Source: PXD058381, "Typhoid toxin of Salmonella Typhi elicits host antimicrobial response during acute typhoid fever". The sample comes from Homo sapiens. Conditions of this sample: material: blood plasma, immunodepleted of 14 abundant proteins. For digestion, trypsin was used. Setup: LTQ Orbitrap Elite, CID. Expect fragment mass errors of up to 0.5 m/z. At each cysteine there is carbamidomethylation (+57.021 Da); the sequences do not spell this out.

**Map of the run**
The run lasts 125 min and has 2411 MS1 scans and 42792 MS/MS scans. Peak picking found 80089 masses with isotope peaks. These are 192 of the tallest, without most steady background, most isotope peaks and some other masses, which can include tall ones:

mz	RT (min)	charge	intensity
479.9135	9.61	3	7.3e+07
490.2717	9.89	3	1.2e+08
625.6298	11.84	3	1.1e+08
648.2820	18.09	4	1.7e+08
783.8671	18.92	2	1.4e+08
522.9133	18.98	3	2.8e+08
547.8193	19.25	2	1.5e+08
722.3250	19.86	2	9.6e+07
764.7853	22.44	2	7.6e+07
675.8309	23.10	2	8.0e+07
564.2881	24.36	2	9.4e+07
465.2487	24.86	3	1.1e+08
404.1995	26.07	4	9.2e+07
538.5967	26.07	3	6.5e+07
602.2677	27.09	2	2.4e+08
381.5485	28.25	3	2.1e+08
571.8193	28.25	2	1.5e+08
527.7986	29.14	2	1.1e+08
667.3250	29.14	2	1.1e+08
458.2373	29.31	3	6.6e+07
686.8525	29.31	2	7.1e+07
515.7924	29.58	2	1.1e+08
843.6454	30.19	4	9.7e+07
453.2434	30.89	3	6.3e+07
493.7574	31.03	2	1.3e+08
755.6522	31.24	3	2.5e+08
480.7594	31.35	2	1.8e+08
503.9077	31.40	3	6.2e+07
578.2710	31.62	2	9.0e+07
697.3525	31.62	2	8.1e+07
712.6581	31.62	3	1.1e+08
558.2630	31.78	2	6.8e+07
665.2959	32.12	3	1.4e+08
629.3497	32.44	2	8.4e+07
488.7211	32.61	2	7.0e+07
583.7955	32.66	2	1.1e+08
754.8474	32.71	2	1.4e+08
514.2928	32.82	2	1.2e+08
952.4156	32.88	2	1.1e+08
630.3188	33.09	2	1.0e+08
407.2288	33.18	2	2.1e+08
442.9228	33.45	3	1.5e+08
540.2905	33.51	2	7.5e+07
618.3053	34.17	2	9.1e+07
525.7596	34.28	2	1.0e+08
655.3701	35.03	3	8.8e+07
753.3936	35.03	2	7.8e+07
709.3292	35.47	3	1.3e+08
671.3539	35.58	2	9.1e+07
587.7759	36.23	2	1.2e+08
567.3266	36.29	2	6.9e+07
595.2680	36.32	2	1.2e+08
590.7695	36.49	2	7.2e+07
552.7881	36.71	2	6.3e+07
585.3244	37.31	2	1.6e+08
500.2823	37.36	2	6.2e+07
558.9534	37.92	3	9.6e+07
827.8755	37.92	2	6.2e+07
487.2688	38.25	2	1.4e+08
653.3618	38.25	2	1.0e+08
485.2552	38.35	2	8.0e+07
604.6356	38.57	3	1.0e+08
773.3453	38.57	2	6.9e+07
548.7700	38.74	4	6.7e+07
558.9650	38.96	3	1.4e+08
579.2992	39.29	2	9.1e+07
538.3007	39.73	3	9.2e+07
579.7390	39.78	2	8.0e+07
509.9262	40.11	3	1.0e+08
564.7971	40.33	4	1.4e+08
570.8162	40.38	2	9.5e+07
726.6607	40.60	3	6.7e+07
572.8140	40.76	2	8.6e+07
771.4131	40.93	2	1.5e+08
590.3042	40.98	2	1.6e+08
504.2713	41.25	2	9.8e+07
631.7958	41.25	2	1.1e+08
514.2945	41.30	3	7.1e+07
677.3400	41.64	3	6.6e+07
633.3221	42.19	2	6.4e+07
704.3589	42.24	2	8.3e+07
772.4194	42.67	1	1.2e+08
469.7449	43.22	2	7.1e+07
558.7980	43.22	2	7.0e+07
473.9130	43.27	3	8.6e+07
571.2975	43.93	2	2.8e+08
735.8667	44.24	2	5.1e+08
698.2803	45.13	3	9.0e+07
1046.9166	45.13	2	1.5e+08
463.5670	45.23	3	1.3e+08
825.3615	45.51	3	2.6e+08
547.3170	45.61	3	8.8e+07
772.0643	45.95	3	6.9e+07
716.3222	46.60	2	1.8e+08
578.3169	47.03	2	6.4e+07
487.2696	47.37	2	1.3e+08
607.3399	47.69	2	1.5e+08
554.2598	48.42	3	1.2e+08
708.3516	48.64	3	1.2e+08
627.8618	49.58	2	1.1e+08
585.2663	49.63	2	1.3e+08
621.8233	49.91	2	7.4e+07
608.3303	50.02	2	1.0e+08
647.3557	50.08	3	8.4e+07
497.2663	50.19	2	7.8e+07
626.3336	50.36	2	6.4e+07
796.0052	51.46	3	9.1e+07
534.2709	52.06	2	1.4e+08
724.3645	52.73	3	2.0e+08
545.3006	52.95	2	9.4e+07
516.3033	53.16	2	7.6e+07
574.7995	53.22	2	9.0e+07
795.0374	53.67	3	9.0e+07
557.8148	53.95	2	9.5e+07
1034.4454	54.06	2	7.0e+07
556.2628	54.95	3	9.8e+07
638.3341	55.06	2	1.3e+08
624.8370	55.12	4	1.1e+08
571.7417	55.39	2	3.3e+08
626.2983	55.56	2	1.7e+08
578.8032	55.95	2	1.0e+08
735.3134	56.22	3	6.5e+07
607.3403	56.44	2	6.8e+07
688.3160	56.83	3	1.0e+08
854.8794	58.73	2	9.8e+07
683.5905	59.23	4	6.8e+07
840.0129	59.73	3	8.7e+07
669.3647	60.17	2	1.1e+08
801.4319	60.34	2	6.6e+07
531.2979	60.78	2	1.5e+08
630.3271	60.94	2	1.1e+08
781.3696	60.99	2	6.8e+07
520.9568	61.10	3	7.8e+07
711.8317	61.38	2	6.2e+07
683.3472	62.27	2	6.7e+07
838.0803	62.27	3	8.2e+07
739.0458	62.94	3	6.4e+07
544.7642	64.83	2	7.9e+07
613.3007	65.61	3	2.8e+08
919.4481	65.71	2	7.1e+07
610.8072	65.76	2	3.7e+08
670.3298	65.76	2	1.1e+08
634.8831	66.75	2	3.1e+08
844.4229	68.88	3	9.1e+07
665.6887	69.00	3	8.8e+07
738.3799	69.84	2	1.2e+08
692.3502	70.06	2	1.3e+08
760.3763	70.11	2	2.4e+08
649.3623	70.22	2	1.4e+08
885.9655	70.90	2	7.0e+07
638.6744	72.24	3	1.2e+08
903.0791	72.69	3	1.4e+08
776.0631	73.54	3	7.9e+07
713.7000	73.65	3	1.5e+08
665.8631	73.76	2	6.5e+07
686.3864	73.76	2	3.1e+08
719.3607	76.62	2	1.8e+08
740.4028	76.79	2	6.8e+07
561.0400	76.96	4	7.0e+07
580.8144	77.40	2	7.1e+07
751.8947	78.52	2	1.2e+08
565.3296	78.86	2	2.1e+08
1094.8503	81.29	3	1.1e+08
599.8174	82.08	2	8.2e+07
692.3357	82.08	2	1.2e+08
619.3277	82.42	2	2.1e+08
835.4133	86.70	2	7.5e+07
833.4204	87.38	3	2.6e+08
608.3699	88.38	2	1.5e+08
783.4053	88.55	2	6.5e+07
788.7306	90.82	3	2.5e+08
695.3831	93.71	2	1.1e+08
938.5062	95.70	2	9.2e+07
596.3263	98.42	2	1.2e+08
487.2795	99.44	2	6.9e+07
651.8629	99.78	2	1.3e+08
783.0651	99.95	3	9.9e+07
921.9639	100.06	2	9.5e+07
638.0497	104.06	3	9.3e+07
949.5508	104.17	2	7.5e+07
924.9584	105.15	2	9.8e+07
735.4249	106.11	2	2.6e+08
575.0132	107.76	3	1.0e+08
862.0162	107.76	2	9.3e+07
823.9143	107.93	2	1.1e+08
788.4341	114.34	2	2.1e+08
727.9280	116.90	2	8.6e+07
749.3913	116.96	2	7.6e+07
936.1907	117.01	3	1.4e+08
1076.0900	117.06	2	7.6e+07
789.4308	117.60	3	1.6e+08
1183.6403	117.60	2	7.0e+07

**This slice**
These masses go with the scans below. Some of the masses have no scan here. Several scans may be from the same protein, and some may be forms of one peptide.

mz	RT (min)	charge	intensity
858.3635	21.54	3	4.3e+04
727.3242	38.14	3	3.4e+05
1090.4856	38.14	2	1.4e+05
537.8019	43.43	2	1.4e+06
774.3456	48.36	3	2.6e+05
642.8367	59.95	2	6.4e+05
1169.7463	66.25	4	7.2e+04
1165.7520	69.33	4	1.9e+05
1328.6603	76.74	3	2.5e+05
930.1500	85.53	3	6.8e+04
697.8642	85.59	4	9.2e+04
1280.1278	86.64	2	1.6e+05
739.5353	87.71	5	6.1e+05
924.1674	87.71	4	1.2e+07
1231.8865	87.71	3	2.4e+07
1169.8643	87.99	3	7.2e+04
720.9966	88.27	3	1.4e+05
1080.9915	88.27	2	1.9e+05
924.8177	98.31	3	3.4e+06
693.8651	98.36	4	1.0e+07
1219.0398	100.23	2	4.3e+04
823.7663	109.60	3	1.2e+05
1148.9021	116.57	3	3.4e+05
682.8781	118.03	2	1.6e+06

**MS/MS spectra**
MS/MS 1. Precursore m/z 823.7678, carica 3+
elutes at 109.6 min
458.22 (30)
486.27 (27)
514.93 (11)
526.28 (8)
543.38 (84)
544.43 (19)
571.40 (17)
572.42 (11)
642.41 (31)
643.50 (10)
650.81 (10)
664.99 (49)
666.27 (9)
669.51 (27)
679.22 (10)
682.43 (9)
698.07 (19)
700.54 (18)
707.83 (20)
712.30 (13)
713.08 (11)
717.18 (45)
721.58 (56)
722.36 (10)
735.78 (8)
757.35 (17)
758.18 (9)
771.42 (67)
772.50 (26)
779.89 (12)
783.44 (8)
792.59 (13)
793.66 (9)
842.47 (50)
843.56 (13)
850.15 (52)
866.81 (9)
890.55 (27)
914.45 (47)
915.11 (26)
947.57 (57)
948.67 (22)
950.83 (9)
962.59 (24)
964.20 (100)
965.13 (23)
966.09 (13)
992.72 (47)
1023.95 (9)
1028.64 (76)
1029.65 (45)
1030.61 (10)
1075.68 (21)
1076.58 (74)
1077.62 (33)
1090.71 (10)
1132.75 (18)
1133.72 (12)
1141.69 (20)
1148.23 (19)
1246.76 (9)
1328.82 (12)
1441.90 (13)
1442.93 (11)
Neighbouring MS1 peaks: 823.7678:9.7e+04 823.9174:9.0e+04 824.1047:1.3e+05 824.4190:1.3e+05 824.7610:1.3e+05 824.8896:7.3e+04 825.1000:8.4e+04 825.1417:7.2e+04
Peak assignments: 964.20: b18^2, 543.38: y5, 1028.64: y9, 771.42: y7, 721.58: b14^2, 850.15: b16^2, 842.47: y8, 664.99: b13^2, 992.72: b19^2, 914.45: b17^2, 1029.65: y9 iso1, 642.41: y6, 486.27: y4, 669.51: y12^2, 772.50: y7 iso1, 962.59: b9, 1075.68: b10, 1141.69: y10, 698.07: y13^2, 1148.23: b22^2, 544.43: y5 iso1, 1132.75: b11, 571.40: y10^2, 843.56: y8 iso1, 1441.90: b14, 1133.72: b11 iso1, 1328.82: b13, 514.93: y9^2, 1442.93: b14 iso1, 643.50: y6 iso1, 679.22: b6, 526.28: y5-17
Possible sequences: {"GPEEEHLGILGPVIWAEVGD(-h2o)TIR": "55%", "GPEEEHLGILGPVIWAEVGDT(-h2o)IR": "30%"}
Protein: Ceruloplasmin (CP, P00450)

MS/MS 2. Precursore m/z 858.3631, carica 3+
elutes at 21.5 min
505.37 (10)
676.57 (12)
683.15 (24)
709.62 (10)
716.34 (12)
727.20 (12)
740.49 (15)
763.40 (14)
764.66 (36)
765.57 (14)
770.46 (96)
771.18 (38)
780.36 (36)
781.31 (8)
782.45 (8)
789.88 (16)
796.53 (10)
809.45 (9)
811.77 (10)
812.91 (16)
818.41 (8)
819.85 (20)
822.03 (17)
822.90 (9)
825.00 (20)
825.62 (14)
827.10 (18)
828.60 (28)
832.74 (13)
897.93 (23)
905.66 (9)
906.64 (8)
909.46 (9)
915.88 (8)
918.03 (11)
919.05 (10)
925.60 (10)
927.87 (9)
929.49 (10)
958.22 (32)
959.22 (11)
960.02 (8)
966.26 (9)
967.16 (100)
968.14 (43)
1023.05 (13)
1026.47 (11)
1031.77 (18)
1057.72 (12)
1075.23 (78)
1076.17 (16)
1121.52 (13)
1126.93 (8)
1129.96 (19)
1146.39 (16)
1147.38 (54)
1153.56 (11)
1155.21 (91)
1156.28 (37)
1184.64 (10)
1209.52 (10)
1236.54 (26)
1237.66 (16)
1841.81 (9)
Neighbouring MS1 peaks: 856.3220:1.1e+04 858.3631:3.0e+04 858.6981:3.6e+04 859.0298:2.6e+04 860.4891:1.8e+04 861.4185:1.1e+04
Peak assignments: 967.16: y16^2, 770.46: y19^3, 1155.21: y19^2, 1075.23: y18^2, 780.36: y6, 1236.54: y10 or y20^2, 683.15: y11^2, 825.00: y20^3, 1031.77: y17^2, 789.88: y13^2, 740.49: y12^2, 763.40: y6-17, 1121.52: y9, 727.20: b12^2, 1209.52: b10, 505.37: y4, 909.46: y15-18^2, 781.31: y6 iso1
Possible sequences: {"TYCSEPEKVDKDN(-nh3)EDFQESNR": "40%", "TYCSEPEKVDKDNEDFQ(-nh3)ESNR": "20%", "TYCSEPEKVDKDNEDFQESN(-nh3)R": "10%", "none of these": "30%"}
Protein: Ceruloplasmin (CP, P00450), if the peptide is right

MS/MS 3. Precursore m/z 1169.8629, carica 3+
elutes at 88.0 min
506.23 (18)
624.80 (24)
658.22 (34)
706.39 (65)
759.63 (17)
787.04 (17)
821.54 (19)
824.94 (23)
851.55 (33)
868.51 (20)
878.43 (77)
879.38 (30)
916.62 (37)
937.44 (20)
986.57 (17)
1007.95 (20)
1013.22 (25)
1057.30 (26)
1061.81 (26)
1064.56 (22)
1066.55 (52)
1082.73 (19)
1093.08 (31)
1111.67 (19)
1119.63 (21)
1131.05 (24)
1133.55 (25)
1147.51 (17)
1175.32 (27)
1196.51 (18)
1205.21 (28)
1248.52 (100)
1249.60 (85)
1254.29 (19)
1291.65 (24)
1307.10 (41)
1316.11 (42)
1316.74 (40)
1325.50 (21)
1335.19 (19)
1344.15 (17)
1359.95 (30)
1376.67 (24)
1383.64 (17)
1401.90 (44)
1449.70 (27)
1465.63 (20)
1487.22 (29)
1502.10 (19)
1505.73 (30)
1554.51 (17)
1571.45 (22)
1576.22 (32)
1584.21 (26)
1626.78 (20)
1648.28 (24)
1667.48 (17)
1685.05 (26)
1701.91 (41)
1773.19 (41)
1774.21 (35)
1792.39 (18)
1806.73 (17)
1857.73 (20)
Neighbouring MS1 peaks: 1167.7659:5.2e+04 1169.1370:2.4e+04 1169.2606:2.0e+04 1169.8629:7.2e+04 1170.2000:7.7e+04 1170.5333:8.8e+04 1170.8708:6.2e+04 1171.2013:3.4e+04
Peak assignments: 1248.52: y12, 1249.60: y12 iso1, 878.43: y8, 706.39: y6, 1066.55: b18^2, 1401.90: b25^2, 1701.91: b14, 851.55: b14^2, 879.38: y8 iso1, 1505.73: y14, 1487.22: b27^2, 624.80: y12^2, 1376.67: y13, 1064.56: y10, 868.51: y16^2, 937.44: b16^2, 821.54: y7, 1082.73: y20^2, 1502.10: y27^2, 1335.19: b24-18^2, 506.23: b4, 1344.15: b24^2, 1806.73: y17, 1667.48: b30^2
Possible sequences: {"DKVYPGEQYTYMLLATEEQSPGEGDGNCVTR": "98%"}
Protein: Ceruloplasmin (CP, P00450)

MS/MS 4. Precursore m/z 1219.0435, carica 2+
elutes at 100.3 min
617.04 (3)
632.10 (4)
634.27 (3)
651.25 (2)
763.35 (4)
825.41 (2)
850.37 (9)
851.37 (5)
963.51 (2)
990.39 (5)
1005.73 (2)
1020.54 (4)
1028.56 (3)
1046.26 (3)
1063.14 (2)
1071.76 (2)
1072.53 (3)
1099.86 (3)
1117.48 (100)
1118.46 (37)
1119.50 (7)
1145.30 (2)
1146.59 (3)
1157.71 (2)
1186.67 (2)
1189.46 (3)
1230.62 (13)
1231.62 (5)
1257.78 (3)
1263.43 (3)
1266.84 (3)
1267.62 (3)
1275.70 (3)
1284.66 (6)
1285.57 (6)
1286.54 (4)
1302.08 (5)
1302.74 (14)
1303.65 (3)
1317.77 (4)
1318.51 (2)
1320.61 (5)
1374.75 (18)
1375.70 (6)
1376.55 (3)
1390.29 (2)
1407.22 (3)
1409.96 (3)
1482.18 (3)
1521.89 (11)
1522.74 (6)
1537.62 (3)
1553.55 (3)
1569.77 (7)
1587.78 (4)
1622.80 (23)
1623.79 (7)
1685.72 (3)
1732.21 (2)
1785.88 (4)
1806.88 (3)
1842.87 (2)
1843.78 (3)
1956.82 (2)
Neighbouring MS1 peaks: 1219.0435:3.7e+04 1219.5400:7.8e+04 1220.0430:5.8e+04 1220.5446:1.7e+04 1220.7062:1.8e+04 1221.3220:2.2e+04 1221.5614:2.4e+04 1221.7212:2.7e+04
Peak assignments: 1117.48: y10, 1118.46: y10 iso1, 1622.80: y15, 1374.75: y13, 1302.74: b12-18, 1230.62: y11, 1521.89: y14, 850.37: y7, 1623.79: y15 iso1, 1569.77: b15-18, 1522.74: y14 iso1, 1375.70: y13 iso1, 851.37: y7 iso1, 1320.61: b12, 1231.62: y11 iso1, 1587.78: b15, 1785.88: y16, 1317.77: y12, 763.35: y6, 1020.54: y9, 634.27: b6-18, 1189.46: b11-18, 1028.56: y19^2, 1843.78: y17 iso1, 1956.82: y18, 1842.87: y17, 963.51: y8
Possible sequences: {"MYSVNGYTFGSLPGLSMCAED(-h2o)R": "70%", "MYSVNGYTFGSLPGLSMCAE(-h2o)DR": "15%", "none of these": "15%"}
Protein: Ceruloplasmin (CP, P00450)

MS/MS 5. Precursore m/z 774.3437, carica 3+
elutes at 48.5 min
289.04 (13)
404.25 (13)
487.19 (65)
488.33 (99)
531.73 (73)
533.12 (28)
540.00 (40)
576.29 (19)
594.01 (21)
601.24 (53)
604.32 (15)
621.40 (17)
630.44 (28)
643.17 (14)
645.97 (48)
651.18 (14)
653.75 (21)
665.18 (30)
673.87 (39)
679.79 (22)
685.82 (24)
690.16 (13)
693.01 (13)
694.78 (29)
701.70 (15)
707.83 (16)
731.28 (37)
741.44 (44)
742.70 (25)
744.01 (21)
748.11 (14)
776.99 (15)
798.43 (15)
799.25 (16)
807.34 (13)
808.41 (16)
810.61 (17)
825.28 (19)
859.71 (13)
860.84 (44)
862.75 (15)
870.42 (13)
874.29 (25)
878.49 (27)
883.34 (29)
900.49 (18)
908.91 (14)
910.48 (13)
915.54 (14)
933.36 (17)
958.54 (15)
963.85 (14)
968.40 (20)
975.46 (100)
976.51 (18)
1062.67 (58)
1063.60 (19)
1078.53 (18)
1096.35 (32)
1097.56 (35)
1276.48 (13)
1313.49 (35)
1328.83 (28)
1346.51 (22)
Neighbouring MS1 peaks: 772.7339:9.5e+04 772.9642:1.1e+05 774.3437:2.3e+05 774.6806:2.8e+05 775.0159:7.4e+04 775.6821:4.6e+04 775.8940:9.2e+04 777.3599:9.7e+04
Peak assignments: no ion series assigned
Possible sequences: unknown

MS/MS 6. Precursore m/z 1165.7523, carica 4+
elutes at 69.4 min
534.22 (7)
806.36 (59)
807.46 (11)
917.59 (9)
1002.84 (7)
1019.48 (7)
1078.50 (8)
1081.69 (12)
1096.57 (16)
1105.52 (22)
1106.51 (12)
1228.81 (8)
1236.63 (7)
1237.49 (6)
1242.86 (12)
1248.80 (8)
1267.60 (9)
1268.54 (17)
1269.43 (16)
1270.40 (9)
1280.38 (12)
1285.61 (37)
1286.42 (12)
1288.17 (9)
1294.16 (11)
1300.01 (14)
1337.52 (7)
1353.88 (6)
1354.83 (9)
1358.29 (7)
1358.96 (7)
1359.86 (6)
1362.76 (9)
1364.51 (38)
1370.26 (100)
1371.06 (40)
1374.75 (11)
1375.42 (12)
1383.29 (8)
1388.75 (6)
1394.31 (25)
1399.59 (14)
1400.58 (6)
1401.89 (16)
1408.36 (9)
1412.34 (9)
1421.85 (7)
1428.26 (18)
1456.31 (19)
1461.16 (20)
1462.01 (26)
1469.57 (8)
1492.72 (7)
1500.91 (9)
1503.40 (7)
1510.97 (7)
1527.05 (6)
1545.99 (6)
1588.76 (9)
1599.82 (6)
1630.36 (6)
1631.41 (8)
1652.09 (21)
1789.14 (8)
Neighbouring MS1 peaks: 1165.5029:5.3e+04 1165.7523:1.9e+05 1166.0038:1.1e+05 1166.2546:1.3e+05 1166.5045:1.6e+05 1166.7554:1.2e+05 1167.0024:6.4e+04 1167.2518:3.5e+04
Peak assignments: 1370.26: y35^3, 806.36: y7, 1105.52: y10, 1268.54: y11, 1269.43: y11 iso1, 1399.59: y12, 1242.86: b32^3, 807.46: y7 iso1, 1374.75: b36^3, 1294.16: b22^2, 1267.60: y22^2, 1408.36: b37^3, 1362.76: b23^2, 1228.81: b21^2, 1631.41: b28^2, 1469.57: y25^2, 1078.50: a10, 534.22: b5-18, 1400.58: y12 iso1, 1527.05: y26^2
Possible sequences: {"MFTTAPDQVDKEDEDFQESNKMHSMN(deam)GFMYGNQPGLTMCK": "40%", "MFTTAPDQVDKEDEDFQESNKMHSMNGFMYGNQPGLTMCK as its M+1 isotope": "35%", "MFTTAPDQVDKEDEDFQESN(deam)KMHSMNGFMYGNQPGLTMCK": "5%", "none of these": "20%"}
Protein: Ceruloplasmin (CP, P00450), if the peptide is right

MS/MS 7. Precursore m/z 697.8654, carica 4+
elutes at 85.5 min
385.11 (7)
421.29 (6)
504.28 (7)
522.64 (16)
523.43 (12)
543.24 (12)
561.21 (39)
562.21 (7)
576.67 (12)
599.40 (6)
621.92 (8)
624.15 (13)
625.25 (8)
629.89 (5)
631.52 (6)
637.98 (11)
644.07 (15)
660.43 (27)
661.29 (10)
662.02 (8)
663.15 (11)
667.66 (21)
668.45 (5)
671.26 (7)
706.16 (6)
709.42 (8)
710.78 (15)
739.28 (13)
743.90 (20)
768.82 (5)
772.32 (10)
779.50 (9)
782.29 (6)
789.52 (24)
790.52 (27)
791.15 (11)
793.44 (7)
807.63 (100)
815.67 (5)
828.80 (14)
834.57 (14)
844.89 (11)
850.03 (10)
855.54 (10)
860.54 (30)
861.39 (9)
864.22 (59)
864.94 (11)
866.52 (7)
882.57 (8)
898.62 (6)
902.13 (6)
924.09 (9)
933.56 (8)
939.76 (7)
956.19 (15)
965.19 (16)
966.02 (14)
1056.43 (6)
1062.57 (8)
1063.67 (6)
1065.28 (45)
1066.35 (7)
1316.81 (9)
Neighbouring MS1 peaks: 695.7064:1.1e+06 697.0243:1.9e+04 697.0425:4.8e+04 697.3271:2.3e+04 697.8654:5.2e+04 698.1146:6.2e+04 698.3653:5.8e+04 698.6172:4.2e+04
Peak assignments: 807.63: b15^2, 864.22: b16^2, 1065.28: b19^2, 561.21: y5, 860.54: y8, 660.43: y6, 789.52: y7, 667.66: b18^3, 965.19: b17^2, 710.78: b19^3, 644.07: b17^3, 956.19: b17-18^2, 576.67: b16^3, 637.98: y11^2 or b17-18^3, 661.29: y6 iso1, 861.39: y8 iso1, 709.42: b13^2, 1062.57: y9, 562.21: y5 iso1, 504.28: y4, 1063.67: y9 iso1
Possible sequences: {"ERGPEEEHLGILGPVIW(ox)AEVGDTIR": "90%"}
Protein: Ceruloplasmin (CP, P00450)

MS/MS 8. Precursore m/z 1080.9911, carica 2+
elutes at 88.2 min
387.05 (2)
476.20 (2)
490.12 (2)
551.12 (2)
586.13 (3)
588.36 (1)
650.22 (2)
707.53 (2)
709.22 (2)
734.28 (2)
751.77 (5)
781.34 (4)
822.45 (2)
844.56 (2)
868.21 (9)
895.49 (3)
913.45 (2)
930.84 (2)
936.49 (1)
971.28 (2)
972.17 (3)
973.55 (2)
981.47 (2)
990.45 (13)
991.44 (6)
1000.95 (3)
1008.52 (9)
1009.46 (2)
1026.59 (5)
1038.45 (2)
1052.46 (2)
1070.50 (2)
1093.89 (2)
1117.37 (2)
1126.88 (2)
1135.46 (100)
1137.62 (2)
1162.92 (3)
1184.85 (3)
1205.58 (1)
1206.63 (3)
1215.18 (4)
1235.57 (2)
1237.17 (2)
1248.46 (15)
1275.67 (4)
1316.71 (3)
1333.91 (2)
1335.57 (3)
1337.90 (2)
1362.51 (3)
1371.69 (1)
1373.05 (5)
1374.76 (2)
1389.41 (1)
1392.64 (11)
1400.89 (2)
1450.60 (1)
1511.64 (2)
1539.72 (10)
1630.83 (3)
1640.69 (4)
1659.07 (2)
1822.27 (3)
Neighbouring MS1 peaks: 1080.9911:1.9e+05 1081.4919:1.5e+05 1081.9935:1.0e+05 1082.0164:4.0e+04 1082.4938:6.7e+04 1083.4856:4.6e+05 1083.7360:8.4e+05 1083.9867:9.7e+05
Peak assignments: 1135.46: y10, 1248.46: y11, 1392.64: y13, 1539.72: y14, 868.21: y7, 1008.52: b10-18, 1026.59: b10, 781.34: y6, 1275.67: b13-18, 1640.69: y15, 1362.51: b14-18, 895.49: b9-18, 1335.57: y12, 1511.64: b15, 1117.37: y10-18, 1038.45: y9, 650.22: y5
Possible sequences: {"SVNGYTFGSLPGLSMCAEDR": "99%"}
Protein: Ceruloplasmin (CP, P00450)

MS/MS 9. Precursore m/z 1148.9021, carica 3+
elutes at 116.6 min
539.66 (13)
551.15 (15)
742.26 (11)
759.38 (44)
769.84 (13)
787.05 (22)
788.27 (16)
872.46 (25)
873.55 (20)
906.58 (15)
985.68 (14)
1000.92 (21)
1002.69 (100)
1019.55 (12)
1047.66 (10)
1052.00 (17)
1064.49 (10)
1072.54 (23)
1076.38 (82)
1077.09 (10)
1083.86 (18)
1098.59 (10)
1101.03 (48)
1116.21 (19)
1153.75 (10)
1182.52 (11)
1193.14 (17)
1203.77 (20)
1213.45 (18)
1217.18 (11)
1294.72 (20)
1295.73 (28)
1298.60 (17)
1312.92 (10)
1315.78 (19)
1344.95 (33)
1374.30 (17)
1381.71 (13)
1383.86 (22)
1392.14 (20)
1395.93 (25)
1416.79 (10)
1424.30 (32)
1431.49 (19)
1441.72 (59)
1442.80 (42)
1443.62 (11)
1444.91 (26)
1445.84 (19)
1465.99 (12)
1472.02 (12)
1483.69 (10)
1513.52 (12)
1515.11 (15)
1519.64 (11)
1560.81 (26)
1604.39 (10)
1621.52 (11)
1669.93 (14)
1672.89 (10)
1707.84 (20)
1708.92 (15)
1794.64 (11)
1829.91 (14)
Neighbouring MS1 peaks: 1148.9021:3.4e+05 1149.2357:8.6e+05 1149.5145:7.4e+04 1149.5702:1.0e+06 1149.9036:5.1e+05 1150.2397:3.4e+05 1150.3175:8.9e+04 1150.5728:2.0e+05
Peak assignments: 1002.69: y17^2, 1076.38: y18^2, 1441.72: b11, 759.38: y6, 1442.80: b11 iso1, 872.46: y7, 1072.54: y9, 1000.92: b16^2, 1294.72: b10, 1315.78: y11, 985.68: y8, 769.84: b12^2
Possible sequences: {"(fo)-QKDVDKEFYLFPTVFDENESLLLEDNIR": "30%", "none of these": "70%"}
Protein: Ceruloplasmin (CP, P00450), if the peptide is right

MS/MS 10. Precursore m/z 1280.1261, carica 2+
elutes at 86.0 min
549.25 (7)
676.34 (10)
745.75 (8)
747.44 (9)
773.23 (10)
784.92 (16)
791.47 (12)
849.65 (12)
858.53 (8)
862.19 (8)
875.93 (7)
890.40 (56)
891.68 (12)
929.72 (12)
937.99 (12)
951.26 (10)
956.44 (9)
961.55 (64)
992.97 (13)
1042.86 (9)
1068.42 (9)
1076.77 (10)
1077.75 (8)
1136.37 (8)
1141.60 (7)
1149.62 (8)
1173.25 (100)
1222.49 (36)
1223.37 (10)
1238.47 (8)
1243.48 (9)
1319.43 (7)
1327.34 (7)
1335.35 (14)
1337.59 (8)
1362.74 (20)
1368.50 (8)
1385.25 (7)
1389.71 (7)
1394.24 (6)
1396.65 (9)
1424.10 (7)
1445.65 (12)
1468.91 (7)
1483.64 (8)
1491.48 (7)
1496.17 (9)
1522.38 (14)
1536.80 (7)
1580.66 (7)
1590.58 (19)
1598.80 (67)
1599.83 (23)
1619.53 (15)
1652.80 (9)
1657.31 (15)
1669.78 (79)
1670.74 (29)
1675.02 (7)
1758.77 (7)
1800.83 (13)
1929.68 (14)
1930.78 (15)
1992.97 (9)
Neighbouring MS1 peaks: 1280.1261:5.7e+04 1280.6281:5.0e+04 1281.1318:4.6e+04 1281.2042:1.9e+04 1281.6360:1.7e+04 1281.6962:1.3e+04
Peak assignments: no ion series assigned
Possible sequences: no peptide assigned

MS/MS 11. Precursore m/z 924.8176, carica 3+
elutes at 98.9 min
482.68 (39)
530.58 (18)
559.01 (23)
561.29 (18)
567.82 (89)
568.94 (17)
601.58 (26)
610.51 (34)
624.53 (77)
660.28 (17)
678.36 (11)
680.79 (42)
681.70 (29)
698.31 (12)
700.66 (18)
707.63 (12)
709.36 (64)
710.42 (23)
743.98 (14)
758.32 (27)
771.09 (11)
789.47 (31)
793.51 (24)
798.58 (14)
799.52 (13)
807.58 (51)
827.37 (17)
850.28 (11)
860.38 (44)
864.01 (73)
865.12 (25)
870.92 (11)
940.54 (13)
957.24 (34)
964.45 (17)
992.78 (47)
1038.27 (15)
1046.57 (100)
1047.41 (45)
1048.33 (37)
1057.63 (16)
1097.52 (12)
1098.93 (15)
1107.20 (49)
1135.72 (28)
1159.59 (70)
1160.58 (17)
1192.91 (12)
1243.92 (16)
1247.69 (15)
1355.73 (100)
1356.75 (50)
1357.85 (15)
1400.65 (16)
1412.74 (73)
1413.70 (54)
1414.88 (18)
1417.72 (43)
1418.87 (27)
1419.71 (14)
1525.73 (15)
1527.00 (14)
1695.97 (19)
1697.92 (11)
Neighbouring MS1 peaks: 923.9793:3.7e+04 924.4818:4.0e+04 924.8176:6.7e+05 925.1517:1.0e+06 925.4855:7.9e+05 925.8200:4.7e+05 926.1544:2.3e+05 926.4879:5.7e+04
Compared with scan 7, this peptide measures about 16.00 Da lighter. The peaks in common include that scan's b13^2, b15^2, b16^2, y5, y6, y7 and y8. Shifted by that mass, divided by the ion's charge: that scan's b17^2 to 957.24, y9 to 1046.57.
Peak assignments: 1355.73: y12, 1046.57: y9, 567.82: b10^2, 624.53: b11^2, 864.01: b16^2, 1412.74: y13, 1159.59: y10, 709.36: b13^2, 1413.70: y13 iso1, 807.58: b15^2, 1356.75: y12 iso1, 992.78: b18^2, 1047.41: y9 iso1, 860.38: y8, 1417.72: b13, 680.79: b12^2, 482.68: b8^2, 957.24: b17^2, 789.47: y7, 1418.87: b13 iso1, 758.32: b14^2, 1695.97: y16, 561.29: y5, 660.28: y6, 1160.58: y10 iso1, 827.37: b7, 964.45: b8, 1400.65: b13-17, 1525.73: y14, 1038.27: y19^2, 1247.69: b11, 798.58: b15-18^2, 1097.52: b20-18^2, 1192.91: b22^2, 698.31: b6, 678.36: y12^2
Possible sequences: {"ERGPEEEHLGILGPVIWAEVGDTIR": "99%"}
Protein: Ceruloplasmin (CP, P00450)

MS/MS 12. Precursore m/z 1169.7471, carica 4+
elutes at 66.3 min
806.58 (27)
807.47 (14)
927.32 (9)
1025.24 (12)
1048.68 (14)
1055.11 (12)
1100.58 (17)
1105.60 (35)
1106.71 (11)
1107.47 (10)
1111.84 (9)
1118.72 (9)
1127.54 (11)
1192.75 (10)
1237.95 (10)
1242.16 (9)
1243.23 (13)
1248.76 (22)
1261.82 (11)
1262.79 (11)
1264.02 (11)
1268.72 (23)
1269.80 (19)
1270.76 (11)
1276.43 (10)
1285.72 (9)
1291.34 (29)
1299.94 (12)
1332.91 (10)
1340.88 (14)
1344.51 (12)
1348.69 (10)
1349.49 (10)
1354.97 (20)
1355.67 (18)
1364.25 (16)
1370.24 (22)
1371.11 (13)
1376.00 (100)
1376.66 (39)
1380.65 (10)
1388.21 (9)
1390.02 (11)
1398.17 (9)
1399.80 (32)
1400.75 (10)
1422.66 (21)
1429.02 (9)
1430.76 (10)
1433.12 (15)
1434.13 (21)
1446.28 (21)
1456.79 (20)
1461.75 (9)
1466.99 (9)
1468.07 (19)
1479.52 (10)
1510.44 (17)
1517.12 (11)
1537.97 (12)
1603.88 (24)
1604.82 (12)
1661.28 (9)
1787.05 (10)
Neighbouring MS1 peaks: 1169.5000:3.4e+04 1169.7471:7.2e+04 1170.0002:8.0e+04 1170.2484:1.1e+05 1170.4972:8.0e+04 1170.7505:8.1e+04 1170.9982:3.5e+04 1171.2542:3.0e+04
Peak assignments: 1376.00: y35^3, 1105.60: y10, 1399.80: y12, 806.58: y7, 1603.88: y14, 1268.72: y11, 1269.80: y11 iso1, 807.47: y7 iso1, 1048.68: y9, 1604.82: y14 iso1, 1400.75: y12 iso1, 1461.75: b13-17
Possible sequences: {"MFTTAPDQVDKEDEDFQESNKM(ox)HSMN(deam)GFMYGNQPGLTMCK": "25%", "MFTTAPDQVDKEDEDFQESNKMHSM(ox)N(deam)GFMYGNQPGLTMCK": "15%", "MFTTAPDQVDKEDEDFQESNKM(ox)HSMNGFMYGNQPGLTMCK as its M+1 isotope": "10%", "M(ox)FTTAPDQVDKEDEDFQESNKMHSMN(deam)GFMYGNQPGLTMCK": "5%", "none of these": "45%"}
Protein: Ceruloplasmin (CP, P00450), if the peptide is right

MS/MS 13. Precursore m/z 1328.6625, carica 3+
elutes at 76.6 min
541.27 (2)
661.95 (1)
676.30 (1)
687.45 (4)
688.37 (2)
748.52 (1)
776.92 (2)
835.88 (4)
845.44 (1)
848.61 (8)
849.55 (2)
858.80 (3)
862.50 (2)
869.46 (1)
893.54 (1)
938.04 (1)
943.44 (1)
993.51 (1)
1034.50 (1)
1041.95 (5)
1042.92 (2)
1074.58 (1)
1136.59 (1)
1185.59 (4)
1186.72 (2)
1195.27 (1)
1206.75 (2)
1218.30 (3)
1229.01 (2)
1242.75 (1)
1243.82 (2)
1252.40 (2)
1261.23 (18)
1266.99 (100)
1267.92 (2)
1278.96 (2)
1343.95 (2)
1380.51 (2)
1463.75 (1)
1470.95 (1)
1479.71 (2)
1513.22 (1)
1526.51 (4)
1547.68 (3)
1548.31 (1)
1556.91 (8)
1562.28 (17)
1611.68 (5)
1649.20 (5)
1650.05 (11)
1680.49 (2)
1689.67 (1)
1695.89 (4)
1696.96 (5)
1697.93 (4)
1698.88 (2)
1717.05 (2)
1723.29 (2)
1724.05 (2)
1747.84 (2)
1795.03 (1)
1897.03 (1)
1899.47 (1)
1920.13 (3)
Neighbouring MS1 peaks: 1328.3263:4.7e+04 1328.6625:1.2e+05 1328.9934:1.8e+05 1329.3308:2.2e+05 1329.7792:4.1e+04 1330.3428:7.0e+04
Peak assignments: 1266.99: y35^3, 1696.96: y16, 1649.20: b31^2, 1611.68: y29^2, 1526.51: y27^2, 687.45: y6, 1747.84: b33^2, 1723.29: y31^2, 688.37: y6 iso1
Possible sequences: {"SVPPSASHVAPTETFTYEWTVPKEVGPTN(deam)ADPVCLAK": "25%", "SVPPSASHVAPTETFTYEWTVPKEVGPTNADPVCLAK as its M+1 isotope": "20%", "none of these": "55%"}
Protein: Ceruloplasmin (CP, P00450), if the peptide is right

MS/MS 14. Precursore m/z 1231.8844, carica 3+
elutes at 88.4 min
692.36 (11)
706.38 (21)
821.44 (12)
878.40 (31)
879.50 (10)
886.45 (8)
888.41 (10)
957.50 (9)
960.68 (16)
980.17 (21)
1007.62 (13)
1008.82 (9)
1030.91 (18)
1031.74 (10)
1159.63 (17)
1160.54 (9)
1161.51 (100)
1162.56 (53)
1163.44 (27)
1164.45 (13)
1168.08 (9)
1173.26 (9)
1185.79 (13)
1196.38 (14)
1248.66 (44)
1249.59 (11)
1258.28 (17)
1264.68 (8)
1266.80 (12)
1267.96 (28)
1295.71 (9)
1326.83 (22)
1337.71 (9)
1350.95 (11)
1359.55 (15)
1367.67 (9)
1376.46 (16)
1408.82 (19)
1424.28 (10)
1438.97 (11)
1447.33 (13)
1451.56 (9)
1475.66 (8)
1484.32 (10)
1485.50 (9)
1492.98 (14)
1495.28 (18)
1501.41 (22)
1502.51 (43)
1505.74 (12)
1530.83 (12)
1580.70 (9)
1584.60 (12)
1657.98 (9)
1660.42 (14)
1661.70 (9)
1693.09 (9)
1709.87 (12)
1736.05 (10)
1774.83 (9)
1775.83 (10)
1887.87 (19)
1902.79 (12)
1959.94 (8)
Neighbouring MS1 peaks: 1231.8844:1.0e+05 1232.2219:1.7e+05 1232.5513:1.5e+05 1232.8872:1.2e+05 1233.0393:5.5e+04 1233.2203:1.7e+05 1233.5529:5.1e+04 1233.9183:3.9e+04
Against scan 3, the neutral mass is about 186.06 Da heavier. Shared peaks include scan 3's y6, y7, y8, y12, y13 and y14. Shifted by that mass, divided by the ion's charge: that scan's b4 to 692.36 (b6 here), b14 to 1887.87 (b16 here), b18^2 to 1159.63 (b20^2 here).
Peak assignments: 1161.51: y11, 1162.56: y11 iso1, 1248.66: y12, 878.40: y8, 980.17: b17^2, 706.38: y6, 1408.82: b25^2, 1887.87: b16, 1159.63: b20^2, 1258.28: b22-18^2, 1376.46: y13, 960.68: y18^2, 1359.55: y13-17, 1660.42: b30^2, 821.44: y7, 1505.74: y14, 1530.83: b13, 1902.79: y18-17, 1709.87: b31^2, 692.36: b6, 879.50: y8 iso1, 1775.83: b15 iso1, 1661.70: b14, 1774.83: b15, 957.50: b9-18, 1367.67: b12
Possible sequences: {"ADDKVYPGEQYTYMLLATEEQSPGEGDGNCVTR": "99%"}
Protein: Ceruloplasmin (CP, P00450)

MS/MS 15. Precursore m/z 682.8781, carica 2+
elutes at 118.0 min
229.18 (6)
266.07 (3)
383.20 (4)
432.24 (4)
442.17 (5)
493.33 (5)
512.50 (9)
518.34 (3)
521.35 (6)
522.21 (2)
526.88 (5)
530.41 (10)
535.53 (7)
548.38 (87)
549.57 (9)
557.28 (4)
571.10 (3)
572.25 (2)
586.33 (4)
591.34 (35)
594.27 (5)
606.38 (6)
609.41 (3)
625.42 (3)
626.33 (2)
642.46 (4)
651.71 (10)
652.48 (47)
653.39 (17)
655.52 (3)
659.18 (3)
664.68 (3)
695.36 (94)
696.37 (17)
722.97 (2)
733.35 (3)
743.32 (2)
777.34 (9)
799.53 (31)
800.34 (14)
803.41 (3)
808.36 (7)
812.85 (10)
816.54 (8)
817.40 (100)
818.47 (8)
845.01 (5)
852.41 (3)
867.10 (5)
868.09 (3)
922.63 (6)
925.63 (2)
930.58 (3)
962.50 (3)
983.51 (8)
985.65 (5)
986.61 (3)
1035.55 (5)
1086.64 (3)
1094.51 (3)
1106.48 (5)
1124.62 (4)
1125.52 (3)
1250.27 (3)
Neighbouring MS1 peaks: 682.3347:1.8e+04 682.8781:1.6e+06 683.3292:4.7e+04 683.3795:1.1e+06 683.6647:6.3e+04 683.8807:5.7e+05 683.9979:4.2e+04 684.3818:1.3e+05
Peak assignments: 817.40: b7, 695.36: y6, 548.38: y5, 652.48: b6-18, 799.53: b7-18, 696.37: y6 iso1, 800.34: b7-18 iso1, 530.41: y5-18, 549.57: y5 iso1, 818.47: b7 iso1, 808.36: y7, 229.18: b2, 922.63: y8, 985.65: b9, 1035.55: y9, 557.28: b5, 986.61: b9 iso1, 1086.64: b10
Possible sequences: {"IDTINLFPATLF": "99%"}
Protein: Ceruloplasmin (CP, P00450)

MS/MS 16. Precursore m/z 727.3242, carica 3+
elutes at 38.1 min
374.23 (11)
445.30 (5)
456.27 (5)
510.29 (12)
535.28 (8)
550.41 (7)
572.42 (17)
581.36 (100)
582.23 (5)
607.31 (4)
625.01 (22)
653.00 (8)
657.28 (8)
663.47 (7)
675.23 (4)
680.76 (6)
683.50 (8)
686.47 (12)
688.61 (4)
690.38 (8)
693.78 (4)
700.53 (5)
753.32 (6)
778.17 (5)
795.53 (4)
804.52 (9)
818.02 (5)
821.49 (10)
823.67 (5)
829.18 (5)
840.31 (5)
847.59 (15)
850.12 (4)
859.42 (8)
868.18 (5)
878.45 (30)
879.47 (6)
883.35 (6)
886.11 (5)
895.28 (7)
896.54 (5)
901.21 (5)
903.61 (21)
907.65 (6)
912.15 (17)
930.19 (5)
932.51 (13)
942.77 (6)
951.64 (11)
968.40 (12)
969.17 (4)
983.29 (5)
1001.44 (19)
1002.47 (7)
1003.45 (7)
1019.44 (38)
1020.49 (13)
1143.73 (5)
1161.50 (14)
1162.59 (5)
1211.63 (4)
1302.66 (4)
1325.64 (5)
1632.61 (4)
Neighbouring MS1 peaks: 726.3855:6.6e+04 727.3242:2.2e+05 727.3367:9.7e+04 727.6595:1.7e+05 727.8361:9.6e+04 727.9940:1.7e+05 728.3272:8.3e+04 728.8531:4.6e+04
Relative to scan 3, this peptide measures about 1327.62 Da lighter. The peaks in common include that scan's y7, y8 and y12^2. Moved by the same mass, divided by the ion's charge: scan 3's b14 to 374.23 (b3 here), b30^2 to 1003.45 (b19^2 here).
Peak assignments: 581.36: y11^2, 1019.44: b9, 878.45: y8, 625.01: y12^2, 903.61: b17^2, 1001.44: b9-18, 572.42: y11-18^2, 1161.50: y11, 932.51: b8, 1020.49: b9 iso1, 510.29: b9^2, 374.23: b3, 951.64: y18-18^2, 821.49: y7, 804.52: b7, 535.28: y4, 859.42: y16-18^2, 657.28: b6-18, 1003.45: b19^2, 879.47: y8 iso1, 753.32: y14^2, 818.02: y15^2, 1162.59: y11 iso1, 445.30: b4, 1302.66: b12
Possible sequences: {"M(ox)LLATEEQSPGEGDGNCVTR": "99%"}
Protein: Ceruloplasmin (CP, P00450)

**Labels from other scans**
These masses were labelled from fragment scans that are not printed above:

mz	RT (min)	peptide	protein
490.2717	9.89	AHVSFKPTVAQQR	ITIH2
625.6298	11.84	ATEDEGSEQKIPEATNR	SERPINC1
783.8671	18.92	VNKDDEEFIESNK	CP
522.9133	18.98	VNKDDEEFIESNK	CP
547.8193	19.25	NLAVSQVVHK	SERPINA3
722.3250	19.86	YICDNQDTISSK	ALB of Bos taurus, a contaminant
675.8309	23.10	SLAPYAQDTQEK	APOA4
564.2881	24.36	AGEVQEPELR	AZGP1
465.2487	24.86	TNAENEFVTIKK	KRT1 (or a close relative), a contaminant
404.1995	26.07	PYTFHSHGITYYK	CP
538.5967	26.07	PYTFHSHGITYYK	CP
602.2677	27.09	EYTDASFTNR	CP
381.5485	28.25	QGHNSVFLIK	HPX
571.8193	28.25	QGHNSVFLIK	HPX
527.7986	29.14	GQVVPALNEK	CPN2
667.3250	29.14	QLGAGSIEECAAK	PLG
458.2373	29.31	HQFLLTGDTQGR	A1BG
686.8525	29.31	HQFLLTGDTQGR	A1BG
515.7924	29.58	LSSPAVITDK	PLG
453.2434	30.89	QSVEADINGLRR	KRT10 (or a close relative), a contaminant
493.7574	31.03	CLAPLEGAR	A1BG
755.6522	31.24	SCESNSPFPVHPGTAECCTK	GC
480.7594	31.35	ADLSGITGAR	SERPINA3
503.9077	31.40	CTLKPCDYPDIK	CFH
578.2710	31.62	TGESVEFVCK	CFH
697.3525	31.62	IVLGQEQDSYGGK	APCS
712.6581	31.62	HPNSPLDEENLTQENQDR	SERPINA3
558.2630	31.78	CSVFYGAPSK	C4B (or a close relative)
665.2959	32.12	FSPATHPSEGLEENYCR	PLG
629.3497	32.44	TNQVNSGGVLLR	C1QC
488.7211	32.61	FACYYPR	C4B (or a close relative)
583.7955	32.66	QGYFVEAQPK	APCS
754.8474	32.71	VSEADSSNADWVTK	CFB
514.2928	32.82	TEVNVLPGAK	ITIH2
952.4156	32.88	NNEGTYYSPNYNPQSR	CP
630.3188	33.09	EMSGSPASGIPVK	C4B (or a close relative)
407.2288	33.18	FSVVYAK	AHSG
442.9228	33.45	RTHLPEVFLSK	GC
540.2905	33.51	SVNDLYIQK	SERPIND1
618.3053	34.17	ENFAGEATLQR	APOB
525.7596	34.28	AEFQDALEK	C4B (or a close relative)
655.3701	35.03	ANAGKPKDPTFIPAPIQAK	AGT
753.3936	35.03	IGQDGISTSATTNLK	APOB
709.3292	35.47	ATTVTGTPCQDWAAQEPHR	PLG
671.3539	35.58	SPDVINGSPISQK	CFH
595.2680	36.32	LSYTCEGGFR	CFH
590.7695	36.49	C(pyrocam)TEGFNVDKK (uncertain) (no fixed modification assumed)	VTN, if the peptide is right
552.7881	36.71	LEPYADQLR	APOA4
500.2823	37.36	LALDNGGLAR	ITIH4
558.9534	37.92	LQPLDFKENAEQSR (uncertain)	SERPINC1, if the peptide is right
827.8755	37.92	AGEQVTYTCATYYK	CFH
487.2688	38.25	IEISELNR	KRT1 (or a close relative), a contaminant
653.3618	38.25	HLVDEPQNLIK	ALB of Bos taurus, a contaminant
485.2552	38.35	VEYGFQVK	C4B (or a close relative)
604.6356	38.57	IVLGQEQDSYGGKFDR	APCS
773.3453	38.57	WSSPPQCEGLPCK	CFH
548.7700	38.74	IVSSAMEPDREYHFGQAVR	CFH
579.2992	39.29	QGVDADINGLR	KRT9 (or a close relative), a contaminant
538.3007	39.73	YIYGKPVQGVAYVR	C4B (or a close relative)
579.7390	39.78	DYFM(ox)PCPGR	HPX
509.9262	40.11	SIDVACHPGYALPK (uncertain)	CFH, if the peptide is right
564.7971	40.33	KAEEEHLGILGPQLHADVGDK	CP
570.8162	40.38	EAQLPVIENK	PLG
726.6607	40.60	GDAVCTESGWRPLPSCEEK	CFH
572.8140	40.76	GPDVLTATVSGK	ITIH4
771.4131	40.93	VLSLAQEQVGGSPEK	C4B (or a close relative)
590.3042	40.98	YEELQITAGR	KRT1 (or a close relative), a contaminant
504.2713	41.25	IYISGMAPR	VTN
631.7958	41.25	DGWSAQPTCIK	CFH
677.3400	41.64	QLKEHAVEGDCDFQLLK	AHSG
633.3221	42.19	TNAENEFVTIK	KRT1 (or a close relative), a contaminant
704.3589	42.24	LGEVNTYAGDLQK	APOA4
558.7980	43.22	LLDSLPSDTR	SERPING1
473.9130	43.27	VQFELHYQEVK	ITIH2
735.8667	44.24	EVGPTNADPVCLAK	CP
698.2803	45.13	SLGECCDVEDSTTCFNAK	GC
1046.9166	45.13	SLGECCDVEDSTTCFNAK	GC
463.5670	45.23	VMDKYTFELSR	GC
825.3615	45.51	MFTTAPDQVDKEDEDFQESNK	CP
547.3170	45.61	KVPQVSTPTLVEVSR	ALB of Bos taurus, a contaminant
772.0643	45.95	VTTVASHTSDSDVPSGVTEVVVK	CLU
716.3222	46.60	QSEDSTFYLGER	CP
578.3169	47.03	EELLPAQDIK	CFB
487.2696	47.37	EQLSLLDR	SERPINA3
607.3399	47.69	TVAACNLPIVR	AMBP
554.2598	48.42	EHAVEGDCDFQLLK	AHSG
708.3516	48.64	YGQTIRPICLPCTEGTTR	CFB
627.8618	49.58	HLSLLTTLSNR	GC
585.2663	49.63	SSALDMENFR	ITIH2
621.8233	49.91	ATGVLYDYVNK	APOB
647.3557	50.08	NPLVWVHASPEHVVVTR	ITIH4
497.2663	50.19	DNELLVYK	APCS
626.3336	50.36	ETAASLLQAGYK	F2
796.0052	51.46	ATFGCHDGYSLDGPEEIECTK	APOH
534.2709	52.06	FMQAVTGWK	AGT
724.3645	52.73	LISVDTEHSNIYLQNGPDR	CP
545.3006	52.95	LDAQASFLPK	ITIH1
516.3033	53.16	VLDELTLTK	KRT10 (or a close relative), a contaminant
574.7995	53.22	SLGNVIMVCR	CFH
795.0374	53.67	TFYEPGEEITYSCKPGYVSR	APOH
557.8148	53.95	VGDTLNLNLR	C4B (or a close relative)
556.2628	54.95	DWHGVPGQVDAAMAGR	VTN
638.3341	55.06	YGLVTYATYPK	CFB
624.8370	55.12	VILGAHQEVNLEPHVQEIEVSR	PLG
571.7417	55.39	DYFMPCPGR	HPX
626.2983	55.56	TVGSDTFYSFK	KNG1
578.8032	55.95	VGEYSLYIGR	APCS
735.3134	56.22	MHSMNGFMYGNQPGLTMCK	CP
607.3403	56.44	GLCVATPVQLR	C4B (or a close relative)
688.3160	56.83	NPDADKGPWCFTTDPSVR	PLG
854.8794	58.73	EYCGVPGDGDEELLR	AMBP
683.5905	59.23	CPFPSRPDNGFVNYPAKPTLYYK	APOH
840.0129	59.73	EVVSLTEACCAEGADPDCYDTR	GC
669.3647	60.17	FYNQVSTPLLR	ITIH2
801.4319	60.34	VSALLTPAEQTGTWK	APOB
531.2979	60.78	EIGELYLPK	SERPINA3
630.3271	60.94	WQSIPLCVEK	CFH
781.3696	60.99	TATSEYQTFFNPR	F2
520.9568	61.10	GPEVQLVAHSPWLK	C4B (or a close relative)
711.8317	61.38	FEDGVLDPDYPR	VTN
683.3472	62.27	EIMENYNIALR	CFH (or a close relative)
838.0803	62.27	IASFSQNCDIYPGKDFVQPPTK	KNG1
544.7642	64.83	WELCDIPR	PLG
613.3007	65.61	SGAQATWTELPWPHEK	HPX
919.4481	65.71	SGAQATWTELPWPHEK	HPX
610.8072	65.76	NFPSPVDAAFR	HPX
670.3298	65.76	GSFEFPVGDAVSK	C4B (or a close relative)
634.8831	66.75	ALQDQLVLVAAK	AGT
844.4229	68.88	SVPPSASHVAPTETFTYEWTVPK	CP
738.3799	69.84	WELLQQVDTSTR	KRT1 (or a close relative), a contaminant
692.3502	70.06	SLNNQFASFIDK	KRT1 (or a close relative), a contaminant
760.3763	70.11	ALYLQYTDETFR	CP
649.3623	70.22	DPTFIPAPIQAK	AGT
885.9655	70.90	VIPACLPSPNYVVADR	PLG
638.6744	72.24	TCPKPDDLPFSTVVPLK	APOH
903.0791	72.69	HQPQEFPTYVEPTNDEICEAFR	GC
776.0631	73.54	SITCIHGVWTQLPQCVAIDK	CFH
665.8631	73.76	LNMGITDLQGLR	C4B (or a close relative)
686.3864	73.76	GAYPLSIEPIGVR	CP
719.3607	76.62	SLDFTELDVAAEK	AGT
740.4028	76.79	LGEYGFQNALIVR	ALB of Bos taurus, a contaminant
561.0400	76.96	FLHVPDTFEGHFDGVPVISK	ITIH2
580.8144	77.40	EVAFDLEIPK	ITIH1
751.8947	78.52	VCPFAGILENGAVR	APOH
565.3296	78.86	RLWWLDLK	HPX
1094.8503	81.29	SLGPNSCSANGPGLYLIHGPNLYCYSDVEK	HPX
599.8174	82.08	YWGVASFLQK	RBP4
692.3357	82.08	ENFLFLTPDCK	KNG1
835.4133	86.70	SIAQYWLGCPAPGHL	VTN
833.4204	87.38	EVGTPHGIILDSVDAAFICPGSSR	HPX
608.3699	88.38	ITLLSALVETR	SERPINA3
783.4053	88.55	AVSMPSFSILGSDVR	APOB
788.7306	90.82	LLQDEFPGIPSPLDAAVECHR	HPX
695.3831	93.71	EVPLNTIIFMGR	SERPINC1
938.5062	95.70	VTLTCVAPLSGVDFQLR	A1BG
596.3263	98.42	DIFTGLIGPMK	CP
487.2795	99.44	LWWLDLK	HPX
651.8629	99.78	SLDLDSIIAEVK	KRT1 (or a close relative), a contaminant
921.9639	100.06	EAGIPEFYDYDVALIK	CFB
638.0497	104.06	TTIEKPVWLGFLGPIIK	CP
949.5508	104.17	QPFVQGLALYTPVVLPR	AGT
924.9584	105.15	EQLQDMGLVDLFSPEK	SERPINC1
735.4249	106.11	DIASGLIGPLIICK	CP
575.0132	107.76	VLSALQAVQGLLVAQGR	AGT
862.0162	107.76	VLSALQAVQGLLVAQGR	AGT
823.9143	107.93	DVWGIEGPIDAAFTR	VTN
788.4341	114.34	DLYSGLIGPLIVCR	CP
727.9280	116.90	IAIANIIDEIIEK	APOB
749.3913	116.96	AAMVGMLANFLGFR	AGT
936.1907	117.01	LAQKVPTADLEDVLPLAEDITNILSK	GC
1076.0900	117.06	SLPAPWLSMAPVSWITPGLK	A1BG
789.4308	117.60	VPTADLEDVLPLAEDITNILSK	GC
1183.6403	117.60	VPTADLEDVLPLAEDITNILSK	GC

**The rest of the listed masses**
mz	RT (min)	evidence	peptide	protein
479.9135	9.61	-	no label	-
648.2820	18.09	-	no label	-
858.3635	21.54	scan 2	TYCSEPEKVDKDN(-nh3)EDFQESNR (only a guess)	CP, if the peptide is right
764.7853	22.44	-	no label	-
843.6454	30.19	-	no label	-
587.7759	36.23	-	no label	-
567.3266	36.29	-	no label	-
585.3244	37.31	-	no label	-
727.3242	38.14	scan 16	M(ox)LLATEEQSPGEGDGNCVTR	CP
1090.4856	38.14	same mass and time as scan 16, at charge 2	M(ox)LLATEEQSPGEGDGNCVTR	CP
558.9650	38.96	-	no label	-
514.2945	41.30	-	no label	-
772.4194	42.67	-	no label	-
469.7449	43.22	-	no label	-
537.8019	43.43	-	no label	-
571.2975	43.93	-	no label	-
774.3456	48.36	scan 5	no label	-
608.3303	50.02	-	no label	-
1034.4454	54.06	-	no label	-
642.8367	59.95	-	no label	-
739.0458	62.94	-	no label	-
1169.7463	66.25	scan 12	MFTTAPDQVDKEDEDFQESNKM(ox)HSMN(deam)GFMYGNQPGLTMCK (only a guess)	CP, if the peptide is right
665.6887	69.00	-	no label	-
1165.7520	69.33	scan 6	MFTTAPDQVDKEDEDFQESNKMHSMN(deam)GFMYGNQPGLTMCK (only a guess)	CP, if the peptide is right
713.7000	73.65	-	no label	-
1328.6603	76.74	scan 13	SVPPSASHVAPTETFTYEWTVPKEVGPTN(deam)ADPVCLAK (only a guess)	CP, if the peptide is right
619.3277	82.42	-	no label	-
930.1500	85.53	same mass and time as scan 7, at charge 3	ERGPEEEHLGILGPVIW(ox)AEVGDTIR	CP
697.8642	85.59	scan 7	ERGPEEEHLGILGPVIW(ox)AEVGDTIR	CP
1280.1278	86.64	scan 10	no label	-
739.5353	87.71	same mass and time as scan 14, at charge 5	ADDKVYPGEQYTYMLLATEEQSPGEGDGNCVTR	CP
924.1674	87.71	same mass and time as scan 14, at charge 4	ADDKVYPGEQYTYMLLATEEQSPGEGDGNCVTR	CP
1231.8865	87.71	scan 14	ADDKVYPGEQYTYMLLATEEQSPGEGDGNCVTR	CP
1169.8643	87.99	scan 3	DKVYPGEQYTYMLLATEEQSPGEGDGNCVTR	CP
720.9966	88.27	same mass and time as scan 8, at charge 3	SVNGYTFGSLPGLSMCAEDR	CP
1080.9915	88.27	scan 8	SVNGYTFGSLPGLSMCAEDR	CP
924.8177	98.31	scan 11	ERGPEEEHLGILGPVIWAEVGDTIR	CP
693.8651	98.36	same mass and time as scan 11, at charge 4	ERGPEEEHLGILGPVIWAEVGDTIR	CP
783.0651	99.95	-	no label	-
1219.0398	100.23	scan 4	MYSVNGYTFGSLPGLSMCAED(-h2o)R (site uncertain)	CP
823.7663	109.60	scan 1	GPEEEHLGILGPVIWAEVGD(-h2o)TIR (site uncertain)	CP
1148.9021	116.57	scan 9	(fo)-QKDVDKEFYLFPTVFDENESLLLEDNIR (only a guess)	CP, if the peptide is right
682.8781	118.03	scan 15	IDTINLFPATLF	CP

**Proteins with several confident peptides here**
- Scans 1, 3, 4, 7, 8, 11, 14, 15 and 16: 8 peptides of Ceruloplasmin (CP, P00450). These scans cover residues 145-177, 259-280, 311-322 and 438-462 of its 1065 residues. Scans 2, 6, 9, 12 and 13 may belong here too.